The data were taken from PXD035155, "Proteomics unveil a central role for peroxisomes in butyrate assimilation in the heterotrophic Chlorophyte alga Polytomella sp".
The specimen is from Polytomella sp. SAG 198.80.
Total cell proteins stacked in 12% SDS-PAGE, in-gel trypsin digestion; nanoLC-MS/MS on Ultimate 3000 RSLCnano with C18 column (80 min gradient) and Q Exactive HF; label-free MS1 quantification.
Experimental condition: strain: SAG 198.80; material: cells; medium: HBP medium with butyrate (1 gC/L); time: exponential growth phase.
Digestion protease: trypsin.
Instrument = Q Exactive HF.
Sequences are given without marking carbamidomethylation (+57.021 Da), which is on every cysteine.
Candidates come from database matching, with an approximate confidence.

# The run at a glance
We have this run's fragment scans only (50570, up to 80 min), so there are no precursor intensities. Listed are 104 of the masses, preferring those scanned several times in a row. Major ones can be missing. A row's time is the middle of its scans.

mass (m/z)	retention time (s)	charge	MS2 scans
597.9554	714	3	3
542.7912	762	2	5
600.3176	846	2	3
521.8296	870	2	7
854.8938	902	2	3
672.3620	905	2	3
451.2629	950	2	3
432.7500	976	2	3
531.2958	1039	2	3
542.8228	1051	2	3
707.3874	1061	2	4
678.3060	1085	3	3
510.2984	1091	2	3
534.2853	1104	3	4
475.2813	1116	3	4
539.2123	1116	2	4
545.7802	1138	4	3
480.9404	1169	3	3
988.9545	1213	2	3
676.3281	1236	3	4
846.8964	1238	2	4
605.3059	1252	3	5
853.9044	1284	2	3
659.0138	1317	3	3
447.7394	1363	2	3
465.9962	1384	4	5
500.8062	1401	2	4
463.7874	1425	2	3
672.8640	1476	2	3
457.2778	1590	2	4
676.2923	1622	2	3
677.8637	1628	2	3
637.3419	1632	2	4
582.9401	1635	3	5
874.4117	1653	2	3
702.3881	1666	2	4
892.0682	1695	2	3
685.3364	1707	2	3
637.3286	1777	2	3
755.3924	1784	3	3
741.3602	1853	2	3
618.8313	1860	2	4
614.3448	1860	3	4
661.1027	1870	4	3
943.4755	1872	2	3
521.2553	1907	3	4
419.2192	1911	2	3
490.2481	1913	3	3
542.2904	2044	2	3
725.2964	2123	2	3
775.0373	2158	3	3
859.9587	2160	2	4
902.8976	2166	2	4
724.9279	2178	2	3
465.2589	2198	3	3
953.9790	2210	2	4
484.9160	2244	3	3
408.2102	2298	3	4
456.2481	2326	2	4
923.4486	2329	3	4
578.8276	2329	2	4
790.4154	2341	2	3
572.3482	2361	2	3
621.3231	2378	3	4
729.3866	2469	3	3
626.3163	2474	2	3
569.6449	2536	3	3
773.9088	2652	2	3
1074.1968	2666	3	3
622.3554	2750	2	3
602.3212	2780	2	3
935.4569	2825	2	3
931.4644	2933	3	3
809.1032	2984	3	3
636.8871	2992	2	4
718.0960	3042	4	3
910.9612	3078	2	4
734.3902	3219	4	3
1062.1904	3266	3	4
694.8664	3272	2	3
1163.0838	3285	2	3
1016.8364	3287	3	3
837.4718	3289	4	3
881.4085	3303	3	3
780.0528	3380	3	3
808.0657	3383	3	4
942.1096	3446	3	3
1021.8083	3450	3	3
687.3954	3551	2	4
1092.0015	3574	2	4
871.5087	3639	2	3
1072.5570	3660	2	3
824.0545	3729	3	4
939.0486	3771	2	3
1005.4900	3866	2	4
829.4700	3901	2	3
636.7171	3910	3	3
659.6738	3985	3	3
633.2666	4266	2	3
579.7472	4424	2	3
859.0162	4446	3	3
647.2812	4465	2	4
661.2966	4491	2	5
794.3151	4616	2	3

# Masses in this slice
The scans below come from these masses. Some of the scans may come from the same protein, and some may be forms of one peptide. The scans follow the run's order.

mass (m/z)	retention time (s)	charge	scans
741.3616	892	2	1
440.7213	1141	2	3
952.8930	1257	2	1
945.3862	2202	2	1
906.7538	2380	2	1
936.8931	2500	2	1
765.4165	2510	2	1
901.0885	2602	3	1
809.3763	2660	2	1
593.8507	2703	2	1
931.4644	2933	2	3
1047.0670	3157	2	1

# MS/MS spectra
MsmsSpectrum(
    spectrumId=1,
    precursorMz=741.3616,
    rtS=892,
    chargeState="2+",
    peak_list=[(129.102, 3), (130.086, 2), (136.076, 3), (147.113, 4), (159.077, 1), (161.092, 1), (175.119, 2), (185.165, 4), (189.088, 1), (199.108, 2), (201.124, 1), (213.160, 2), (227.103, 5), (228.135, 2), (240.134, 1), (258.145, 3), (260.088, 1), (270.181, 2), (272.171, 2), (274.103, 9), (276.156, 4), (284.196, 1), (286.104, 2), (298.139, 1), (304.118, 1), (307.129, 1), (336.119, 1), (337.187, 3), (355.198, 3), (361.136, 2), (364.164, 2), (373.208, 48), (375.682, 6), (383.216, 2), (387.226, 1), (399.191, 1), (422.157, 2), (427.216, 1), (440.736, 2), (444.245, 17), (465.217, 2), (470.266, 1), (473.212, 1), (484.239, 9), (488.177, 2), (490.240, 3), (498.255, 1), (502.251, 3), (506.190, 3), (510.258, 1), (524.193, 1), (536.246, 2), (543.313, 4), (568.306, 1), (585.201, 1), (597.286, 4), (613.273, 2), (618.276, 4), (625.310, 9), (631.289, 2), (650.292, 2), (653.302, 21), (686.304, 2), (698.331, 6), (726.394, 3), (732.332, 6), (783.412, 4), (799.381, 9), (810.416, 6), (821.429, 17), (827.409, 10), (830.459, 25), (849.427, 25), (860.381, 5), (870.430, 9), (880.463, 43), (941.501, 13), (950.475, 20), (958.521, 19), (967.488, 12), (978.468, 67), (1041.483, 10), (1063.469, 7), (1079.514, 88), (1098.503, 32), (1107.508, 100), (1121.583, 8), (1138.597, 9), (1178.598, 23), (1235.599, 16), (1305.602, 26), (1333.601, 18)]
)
Leading candidate: TSDGYQSSLVAPEK (very high)
Matched peaks:
y1-H2O: 129.10
y1-NH3: 130.09
immonium Y: 136.08
y1: 147.11
a2: 161.09
b2: 189.09
y2-H2O: 258.15
int SDG: 260.09
y2: 276.16
int LVA: 284.20
b3-H2O: 286.10
int APE: 298.14
b3: 304.12
int DGY: 336.12
y3-H2O: 355.20
b4: 361.14
y3: 373.21
int SSLV: 387.23
y4-NH3: 427.22
y4: 444.25
b5-H2O: 506.19
b5: 524.19
y5: 543.31
y8: 830.46
y9-NH3: 941.50
y9: 958.52
y10: 1121.58
y11: 1178.60

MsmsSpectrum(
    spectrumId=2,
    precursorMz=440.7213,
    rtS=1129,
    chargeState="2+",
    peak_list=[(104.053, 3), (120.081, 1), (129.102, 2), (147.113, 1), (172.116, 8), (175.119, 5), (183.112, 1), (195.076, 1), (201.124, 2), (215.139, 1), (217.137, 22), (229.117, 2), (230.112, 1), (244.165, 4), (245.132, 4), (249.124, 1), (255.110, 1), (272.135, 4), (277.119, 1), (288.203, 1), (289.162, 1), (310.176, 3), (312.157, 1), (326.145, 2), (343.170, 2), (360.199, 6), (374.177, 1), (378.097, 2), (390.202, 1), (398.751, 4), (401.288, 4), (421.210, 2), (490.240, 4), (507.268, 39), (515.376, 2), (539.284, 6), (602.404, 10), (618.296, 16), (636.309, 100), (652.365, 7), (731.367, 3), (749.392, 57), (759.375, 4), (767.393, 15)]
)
Leading candidate: MLEFANR (very high)
Matched peaks:
immonium M: 104.05
immonium F: 120.08
y1: 175.12
a2: 217.14
b2: 245.13
int EF-CO: 249.12
y2-NH3: 272.14
int EF: 277.12
y2: 289.16
y3-NH3: 343.17
y3: 360.20
b3: 374.18
int LEF: 390.20
y4-NH3: 490.24
y4: 507.27
y5-H2O: 618.30
y5: 636.31
y6: 749.39

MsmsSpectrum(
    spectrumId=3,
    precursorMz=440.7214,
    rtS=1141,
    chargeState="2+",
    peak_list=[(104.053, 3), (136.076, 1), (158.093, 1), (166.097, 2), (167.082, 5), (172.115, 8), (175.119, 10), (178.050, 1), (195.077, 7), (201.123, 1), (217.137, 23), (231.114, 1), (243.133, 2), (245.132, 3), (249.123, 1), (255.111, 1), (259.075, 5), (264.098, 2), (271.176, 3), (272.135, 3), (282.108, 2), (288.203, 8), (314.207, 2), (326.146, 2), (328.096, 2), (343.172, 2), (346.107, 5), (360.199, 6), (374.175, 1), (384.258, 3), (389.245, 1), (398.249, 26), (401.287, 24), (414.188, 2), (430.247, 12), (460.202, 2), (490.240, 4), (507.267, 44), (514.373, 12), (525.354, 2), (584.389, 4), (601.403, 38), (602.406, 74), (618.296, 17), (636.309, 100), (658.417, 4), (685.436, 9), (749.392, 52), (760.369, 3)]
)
Same precursor as scan 2 and at about the same time. The peaks in common include scan 2's b2, b3, y1, y3, y4, y5 and y6.
Leading candidate: MLEFANR (very high)
Matched peaks:
immonium M: 104.05
y1-NH3: 158.09
y1: 175.12
a2: 217.14
int LE: 243.13
b2: 245.13
y2-NH3: 272.14
y3-NH3: 343.17
y3: 360.20
b3: 374.18
y4-NH3: 490.24
y4: 507.27
y5-H2O: 618.30
y5: 636.31
y6: 749.39

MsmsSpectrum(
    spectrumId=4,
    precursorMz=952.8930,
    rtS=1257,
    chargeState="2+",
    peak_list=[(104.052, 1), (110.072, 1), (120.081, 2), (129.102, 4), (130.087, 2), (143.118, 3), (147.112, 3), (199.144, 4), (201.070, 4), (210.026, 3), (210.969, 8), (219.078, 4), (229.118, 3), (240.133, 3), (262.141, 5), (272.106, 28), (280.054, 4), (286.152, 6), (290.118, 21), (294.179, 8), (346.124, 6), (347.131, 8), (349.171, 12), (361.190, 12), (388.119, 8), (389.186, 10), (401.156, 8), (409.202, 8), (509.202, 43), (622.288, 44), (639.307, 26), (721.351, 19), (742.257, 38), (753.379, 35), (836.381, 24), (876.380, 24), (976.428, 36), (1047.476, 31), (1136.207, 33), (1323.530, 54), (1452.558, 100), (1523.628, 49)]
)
Leading candidate: MSAVEEM(ox)AGM(ox)DVLCSDK (very high)
Matched peaks:
immonium M: 104.05
y1-H2O: 129.10
y1-NH3: 130.09
y1: 147.11
b2-H2O: 201.07
b2: 219.08
y2: 262.14
b3-H2O: 272.11
b3: 290.12
y3: 349.17
a4: 361.19
b4: 389.19
y4: 509.20
y5: 622.29
y6: 721.35
y7: 836.38
y10-CH4SO: 1047.48

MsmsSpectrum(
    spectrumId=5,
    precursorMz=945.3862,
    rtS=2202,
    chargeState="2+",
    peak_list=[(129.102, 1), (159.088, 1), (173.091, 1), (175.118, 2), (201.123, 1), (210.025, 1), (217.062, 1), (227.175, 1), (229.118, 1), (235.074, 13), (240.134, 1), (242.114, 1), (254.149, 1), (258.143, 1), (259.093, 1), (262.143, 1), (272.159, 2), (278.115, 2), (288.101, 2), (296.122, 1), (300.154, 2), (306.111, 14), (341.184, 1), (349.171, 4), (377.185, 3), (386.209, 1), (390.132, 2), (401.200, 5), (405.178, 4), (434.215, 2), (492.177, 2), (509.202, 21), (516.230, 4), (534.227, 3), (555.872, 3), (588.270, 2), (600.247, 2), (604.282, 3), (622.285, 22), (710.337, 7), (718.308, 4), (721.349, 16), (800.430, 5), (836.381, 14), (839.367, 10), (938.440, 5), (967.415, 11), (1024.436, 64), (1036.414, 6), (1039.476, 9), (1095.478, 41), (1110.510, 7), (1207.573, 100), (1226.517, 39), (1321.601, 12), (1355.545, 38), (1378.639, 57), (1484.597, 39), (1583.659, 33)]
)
Leading candidate: M(ox)SAVEEMAGMDVLCSDK picked at isotope +1 (high)
Matched peaks:
y1-H2O: 129.10
int VE-CO: 201.12
b2-H2O: 217.06
int VE: 229.12
b2: 235.07
int SAV-H2O: 240.13
b3-CH4SO: 242.11
int SAV: 258.14
int EE: 259.09
y2: 262.14
a3: 278.12
b3-H2O: 288.10
int AVE: 300.15
b3: 306.11
b4-CH4SO: 341.18
y3: 349.17
a4: 377.19
int EEM: 390.13
b4: 405.18
y4-NH3: 492.18
y4: 509.20
b5: 534.23
y5-H2O: 604.28
y5: 622.29
y6: 721.35
y7: 836.38
y8: 967.42
y9: 1024.44
y10: 1095.48
y11: 1226.52
y12: 1355.55
y13: 1484.60
y14: 1583.66

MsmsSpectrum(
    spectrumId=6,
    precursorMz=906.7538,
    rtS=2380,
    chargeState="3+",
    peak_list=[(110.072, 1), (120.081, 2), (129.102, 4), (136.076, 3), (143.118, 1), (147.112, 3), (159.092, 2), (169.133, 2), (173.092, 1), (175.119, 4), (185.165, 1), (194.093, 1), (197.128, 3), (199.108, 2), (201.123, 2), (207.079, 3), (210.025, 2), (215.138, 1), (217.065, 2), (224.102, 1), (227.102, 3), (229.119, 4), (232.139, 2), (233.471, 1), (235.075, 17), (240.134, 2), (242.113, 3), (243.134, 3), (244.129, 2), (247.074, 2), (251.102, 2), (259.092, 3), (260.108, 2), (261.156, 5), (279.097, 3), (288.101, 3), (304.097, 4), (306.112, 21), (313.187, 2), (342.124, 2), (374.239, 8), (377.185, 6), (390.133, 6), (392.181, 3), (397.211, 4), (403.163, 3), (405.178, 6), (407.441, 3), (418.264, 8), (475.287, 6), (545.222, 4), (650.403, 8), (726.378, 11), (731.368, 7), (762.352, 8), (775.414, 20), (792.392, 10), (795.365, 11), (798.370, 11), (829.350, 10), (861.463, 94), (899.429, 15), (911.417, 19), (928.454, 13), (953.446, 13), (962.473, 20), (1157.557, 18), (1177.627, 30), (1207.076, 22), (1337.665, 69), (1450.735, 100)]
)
Leading candidate: M(ox)SAVEEMAGMDVLCSDKTGTLTLNK picked at isotope +1 (very high)
Matched peaks:
y1-H2O: 129.10
y1: 147.11
int TL-H2O: 197.13
int VE-CO: 201.12
a2: 207.08
int TL: 215.14
b2-H2O: 217.07
int VE: 229.12
b2: 235.08
b3-CH4SO: 242.11
y2-NH3: 244.13
int MD: 247.07
int EE: 259.09
int MAG: 260.11
y2: 261.16
b3-H2O: 288.10
int GMD: 304.10
b3: 306.11
y3: 374.24
a4: 377.19
int EEM: 390.13
int GMDV: 403.16
b4: 405.18
y4: 475.29
y14++: 775.41
y18++: 962.47
y11: 1177.63
y12: 1337.67
y13: 1450.74

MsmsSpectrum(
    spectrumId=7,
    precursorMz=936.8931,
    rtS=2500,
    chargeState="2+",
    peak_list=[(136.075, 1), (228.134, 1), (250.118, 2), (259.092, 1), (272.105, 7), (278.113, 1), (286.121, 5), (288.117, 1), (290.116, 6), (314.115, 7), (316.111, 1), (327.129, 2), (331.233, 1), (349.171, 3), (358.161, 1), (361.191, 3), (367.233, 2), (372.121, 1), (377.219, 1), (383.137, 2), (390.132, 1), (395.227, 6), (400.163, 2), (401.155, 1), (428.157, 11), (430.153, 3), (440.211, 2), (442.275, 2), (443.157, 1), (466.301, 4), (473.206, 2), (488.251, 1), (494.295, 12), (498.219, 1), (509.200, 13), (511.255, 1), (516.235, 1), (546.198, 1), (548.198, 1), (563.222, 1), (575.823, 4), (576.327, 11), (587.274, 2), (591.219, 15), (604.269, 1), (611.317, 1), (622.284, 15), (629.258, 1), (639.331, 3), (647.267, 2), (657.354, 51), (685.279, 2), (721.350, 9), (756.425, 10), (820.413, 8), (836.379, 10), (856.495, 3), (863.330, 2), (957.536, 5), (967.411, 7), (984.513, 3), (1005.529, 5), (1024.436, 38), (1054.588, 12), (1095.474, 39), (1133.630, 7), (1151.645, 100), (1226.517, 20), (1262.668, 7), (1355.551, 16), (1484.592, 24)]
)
Compared with scan 4, this peptide measures about 32.00 Da lighter. Recurring here: that scan's b3, y3, y4, y5, y6 and y7.
Leading candidate: MSAVEEMAGMDVLCSDK (very high)
Matched peaks:
b3-H2O: 272.11
b3: 290.12
y3: 349.17
int VEE: 358.16
int EEM-H2O: 372.12
int EEM: 390.13
y4: 509.20
y5-H2O: 604.27
y5: 622.28
b6-H2O: 629.26
b6: 647.27
y6: 721.35
y7: 836.38
y8: 967.41
y9: 1024.44
y10: 1095.47
y11: 1226.52
y12: 1355.55
y13: 1484.59

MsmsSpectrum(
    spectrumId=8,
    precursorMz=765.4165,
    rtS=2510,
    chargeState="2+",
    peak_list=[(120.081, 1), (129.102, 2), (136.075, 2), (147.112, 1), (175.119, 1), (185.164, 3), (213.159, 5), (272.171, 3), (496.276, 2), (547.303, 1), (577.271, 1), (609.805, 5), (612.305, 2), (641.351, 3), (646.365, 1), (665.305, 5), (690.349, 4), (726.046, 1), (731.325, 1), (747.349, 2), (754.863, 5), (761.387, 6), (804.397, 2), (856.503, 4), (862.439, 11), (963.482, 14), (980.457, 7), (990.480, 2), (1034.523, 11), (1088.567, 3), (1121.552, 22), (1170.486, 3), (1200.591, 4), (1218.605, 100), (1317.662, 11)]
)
Leading candidate: IVVPSATTALSEWR (very high)
Matched peaks:
y1: 175.12
a2: 185.16
b2: 213.16
y4: 577.27
y11++: 609.81
y5: 690.35
y6: 761.39
y7: 862.44
y8: 963.48
y9: 1034.52
y10: 1121.55
y11-H2O: 1200.59
y11: 1218.61
y12: 1317.66

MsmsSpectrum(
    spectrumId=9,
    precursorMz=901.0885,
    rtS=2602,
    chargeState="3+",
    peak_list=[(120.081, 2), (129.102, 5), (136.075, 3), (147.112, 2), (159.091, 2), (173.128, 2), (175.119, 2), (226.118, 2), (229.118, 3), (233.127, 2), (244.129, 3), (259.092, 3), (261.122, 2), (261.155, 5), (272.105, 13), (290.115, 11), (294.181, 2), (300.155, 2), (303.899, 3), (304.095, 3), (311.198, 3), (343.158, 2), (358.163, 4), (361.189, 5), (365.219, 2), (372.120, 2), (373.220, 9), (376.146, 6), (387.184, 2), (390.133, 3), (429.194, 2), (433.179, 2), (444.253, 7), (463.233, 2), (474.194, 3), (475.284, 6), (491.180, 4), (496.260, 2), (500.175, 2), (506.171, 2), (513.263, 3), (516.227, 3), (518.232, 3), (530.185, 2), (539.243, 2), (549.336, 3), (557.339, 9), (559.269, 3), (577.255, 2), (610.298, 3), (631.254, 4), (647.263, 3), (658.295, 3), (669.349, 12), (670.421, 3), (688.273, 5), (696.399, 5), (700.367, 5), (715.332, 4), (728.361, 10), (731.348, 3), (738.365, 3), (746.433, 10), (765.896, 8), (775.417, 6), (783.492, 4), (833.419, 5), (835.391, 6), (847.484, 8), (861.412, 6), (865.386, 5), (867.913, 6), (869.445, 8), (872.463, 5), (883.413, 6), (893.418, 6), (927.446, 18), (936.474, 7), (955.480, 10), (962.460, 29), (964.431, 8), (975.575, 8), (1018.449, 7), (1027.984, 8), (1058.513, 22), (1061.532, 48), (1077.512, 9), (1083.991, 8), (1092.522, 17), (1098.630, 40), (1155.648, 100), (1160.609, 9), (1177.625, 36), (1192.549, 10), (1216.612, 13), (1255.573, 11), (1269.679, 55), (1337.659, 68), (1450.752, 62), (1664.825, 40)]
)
Relative to scan 7, the neutral mass is about 828.47 Da heavier. Shared peaks include scan 7's b3 and b6. Shifted by that mass: that scan's y3 to 1177.63 (y11 here), y4 to 1337.66 (y12 here), y5 to 1450.75 (y13 here), y7 to 1664.83 (y15 here).
Leading candidate: MSAVEEMAGMDVLCSDKTGTLTLNK (very high)
Matched peaks:
y1-H2O: 129.10
y1: 147.11
y2-NH3: 244.13
y2: 261.16
b3-H2O: 272.11
b3: 290.12
int AVE: 300.16
int GMD: 304.10
int EEM-H2O: 372.12
int SAVE: 387.18
int EEM: 390.13
int AVEE: 429.19
y4: 475.28
b5: 518.23
b6: 647.26
y12++: 669.35
y7: 746.43
y14++: 775.42
y8: 847.48
y18++: 962.46
y9: 975.58
y19++: 1027.98
y20-NH3++: 1083.99
y20++: 1092.52
y11-NH3: 1160.61
y11: 1177.63
y12: 1337.66
y13: 1450.75
y15: 1664.83

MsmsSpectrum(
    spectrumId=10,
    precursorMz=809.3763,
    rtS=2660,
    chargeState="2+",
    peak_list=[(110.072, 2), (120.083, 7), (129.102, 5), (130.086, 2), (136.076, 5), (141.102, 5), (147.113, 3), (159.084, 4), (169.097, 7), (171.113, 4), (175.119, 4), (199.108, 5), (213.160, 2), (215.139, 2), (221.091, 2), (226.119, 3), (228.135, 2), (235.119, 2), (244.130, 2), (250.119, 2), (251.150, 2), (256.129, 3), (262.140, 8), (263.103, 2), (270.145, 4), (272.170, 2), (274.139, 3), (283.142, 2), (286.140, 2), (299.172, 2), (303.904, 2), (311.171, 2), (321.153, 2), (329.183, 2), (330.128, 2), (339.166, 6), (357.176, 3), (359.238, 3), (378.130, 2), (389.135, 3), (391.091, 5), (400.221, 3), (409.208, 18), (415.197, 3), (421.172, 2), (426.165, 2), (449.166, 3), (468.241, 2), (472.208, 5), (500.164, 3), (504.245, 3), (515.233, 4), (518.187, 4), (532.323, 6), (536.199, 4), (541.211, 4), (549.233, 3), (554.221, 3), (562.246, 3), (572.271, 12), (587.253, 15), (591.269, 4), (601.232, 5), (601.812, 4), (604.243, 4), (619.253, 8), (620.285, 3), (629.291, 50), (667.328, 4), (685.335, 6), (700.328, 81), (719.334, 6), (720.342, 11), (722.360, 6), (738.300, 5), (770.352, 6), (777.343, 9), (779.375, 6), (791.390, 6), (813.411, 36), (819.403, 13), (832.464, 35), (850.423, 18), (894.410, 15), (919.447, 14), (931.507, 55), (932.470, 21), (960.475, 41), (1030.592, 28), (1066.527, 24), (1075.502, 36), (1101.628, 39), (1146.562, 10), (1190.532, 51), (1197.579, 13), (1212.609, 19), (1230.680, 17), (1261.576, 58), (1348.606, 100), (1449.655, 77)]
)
Leading candidate: APTSADDFIAGYFDK (very high)
Matched peaks:
y1-H2O: 129.10
y1-NH3: 130.09
immonium Y: 136.08
a2: 141.10
y1: 147.11
b2: 169.10
int PT-CO: 171.11
int PT: 199.11
int GY: 221.09
y2-H2O: 244.13
y2: 262.14
int DF: 263.10
b3: 270.15
int PTS: 286.14
a4: 329.18
b4-H2O: 339.17
b4: 357.18
int DDF: 378.13
y3: 409.21
int YFD: 426.17
int ADDF: 449.17
y4: 572.27
y10-NH3++: 587.25
y5: 629.29
y6: 700.33
y7: 813.41
y8: 960.48
y9: 1075.50
y10: 1190.53
y11: 1261.58
y12: 1348.61
y13: 1449.66

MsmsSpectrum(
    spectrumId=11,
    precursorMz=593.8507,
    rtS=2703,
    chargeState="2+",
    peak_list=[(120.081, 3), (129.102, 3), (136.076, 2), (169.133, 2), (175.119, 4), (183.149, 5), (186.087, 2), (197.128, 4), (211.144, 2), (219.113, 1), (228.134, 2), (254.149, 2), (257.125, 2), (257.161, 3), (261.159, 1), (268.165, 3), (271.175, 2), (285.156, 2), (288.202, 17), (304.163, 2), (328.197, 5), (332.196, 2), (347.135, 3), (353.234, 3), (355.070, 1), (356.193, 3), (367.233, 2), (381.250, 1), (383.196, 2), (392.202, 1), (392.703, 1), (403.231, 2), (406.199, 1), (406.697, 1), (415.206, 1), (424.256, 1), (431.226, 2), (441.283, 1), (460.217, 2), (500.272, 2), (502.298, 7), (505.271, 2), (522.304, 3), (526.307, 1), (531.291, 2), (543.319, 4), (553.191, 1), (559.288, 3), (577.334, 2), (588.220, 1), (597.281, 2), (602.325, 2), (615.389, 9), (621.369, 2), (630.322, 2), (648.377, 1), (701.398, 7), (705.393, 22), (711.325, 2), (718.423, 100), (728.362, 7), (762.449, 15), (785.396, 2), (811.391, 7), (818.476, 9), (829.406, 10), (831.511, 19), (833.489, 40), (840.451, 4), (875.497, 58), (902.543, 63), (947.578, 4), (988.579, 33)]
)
Leading candidate: GAGVAIPVFSLR (very high)
Matched peaks:
immonium F: 120.08
int PV-CO: 169.13
y1: 175.12
int IP-CO: 183.15
b3: 186.09
int PV: 197.13
int IP: 211.14
int AGV: 228.13
a4: 257.16
y2-NH3: 271.18
b4: 285.16
y2: 288.20
a5: 328.20
b5: 356.19
int VAIP: 381.25
int PVFS: 431.23
y4-NH3: 505.27
y4: 522.30
y5: 621.37
y6-NH3: 701.40
y6: 718.42
y7: 831.51
y8: 902.54

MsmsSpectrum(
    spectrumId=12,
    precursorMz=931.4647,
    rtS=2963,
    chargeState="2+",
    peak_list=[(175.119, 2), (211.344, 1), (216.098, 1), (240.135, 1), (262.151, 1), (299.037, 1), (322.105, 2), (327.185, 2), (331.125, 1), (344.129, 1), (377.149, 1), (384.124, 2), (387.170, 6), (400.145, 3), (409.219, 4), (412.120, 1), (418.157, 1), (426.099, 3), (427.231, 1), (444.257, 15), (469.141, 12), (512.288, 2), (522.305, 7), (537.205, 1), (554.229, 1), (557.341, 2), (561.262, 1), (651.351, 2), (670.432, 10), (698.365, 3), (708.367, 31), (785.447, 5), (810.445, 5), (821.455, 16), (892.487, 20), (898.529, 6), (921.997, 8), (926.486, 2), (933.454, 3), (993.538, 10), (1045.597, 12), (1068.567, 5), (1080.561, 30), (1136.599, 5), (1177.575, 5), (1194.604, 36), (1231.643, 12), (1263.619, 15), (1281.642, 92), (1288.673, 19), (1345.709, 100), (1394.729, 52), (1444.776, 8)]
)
Leading candidate: TNDSVGGGEFLDLIPTAR (very high)
Matched peaks:
y1: 175.12
b2: 216.10
b3: 331.13
b4-H2O: 400.15
b4: 418.16
y4-NH3: 427.23
y4: 444.26
y5: 557.34
y6: 670.43
y7: 785.45
y8: 898.53
y9: 1045.60
y13: 1345.71
y14: 1444.78

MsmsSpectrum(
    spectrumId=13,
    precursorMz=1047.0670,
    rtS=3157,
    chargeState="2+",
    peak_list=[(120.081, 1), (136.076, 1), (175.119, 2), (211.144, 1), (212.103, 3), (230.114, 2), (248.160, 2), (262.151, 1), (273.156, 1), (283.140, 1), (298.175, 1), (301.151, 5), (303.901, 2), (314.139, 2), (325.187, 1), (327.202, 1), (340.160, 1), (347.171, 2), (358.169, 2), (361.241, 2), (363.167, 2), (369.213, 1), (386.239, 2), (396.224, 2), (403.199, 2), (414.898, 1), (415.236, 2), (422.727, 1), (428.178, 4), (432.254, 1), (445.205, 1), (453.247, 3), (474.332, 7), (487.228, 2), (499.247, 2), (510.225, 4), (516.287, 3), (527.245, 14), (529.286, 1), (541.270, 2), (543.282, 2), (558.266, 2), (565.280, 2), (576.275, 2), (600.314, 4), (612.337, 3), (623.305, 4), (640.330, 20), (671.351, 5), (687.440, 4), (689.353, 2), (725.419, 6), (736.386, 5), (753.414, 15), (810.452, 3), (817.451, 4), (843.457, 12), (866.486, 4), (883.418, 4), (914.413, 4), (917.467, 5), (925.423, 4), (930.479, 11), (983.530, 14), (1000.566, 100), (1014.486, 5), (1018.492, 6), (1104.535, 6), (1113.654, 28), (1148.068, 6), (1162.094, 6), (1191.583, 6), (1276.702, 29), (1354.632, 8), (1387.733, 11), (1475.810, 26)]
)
Leading candidate: GTAALGFAQYLPSENVLITK (very high)
Matched peaks:
immonium F: 120.08
immonium Y: 136.08
int LP: 211.14
b3-H2O: 212.10
b3: 230.11
y2: 248.16
a4: 273.16
b4-H2O: 283.14
int LPS: 298.18
b4: 301.15
int NVL: 327.20
int FAQ: 347.17
y3: 361.24
int AQY: 363.17
b5-H2O: 396.22
int PSEN: 428.18
b6-H2O: 453.25
y4: 474.33
int PSENV: 527.25
b7-H2O: 600.31
int PSENVL: 640.33
b8-H2O: 671.35
y6: 687.44
b8: 689.35
y9-NH3: 983.53
y9: 1000.57
y10: 1113.65
y11: 1276.70
y12-NH3: 1387.73
y13: 1475.81

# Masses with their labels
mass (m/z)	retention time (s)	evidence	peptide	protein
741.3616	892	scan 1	TSDGYQSSLVAPEK	PH domain-containing protein (A0A7S0UZ79)
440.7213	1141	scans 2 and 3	MLEFANR	Plasma membrane ATPase (A0A7S0V2Q9)
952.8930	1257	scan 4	MSAVEEM(ox)AGM(ox)DVLCSDK	Plasma membrane ATPase (A0A7S0V2Q9)
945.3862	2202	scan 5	M(ox)SAVEEMAGMDVLCSDK picked at isotope +1	Plasma membrane ATPase (A0A7S0V2Q9)
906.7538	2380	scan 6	M(ox)SAVEEMAGMDVLCSDKTGTLTLNK picked at isotope +1	Plasma membrane ATPase (A0A7S0V2Q9)
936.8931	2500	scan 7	MSAVEEMAGMDVLCSDK	Plasma membrane ATPase (A0A7S0V2Q9)
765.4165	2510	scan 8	IVVPSATTALSEWR	PH domain-containing protein (A0A7S0UZ79)
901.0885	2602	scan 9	MSAVEEMAGMDVLCSDKTGTLTLNK	Plasma membrane ATPase (A0A7S0V2Q9)
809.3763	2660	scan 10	APTSADDFIAGYFDK	PH domain-containing protein (A0A7S0UZ79)
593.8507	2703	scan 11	GAGVAIPVFSLR	4-alpha-glucanotransferase (A0A7S0YLP0)
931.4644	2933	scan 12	TNDSVGGGEFLDLIPTAR	4-alpha-glucanotransferase (A0A7S0YLP0)
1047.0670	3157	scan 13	GTAALGFAQYLPSENVLITK	Peptidase M41 domain-containing protein (A0A7S0V718)

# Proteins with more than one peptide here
- Scans 1, 8 and 10: 3 peptides of PH domain-containing protein (PPAR00522_LOCUS9762, A0A7S0UZ79, Polytomella parva). These scans cover residues 107-120, 181-194 and 313-327 of its 484 residues.
- Scans 2, 3, 4, 5, 6, 7 and 9: 3 peptides of Plasma membrane ATPase (PPAR00522_LOCUS13731, A0A7S0V2Q9, Polytomella parva). These scans cover residues 326-350 and 458-464 of its 1122 residues.
- Scans 11 and 12: 2 peptides of 4-alpha-glucanotransferase (PPAR00522_LOCUS18069, A0A7S0YLP0, Polytomella parva). These scans cover residues 107-136 of its 239 residues.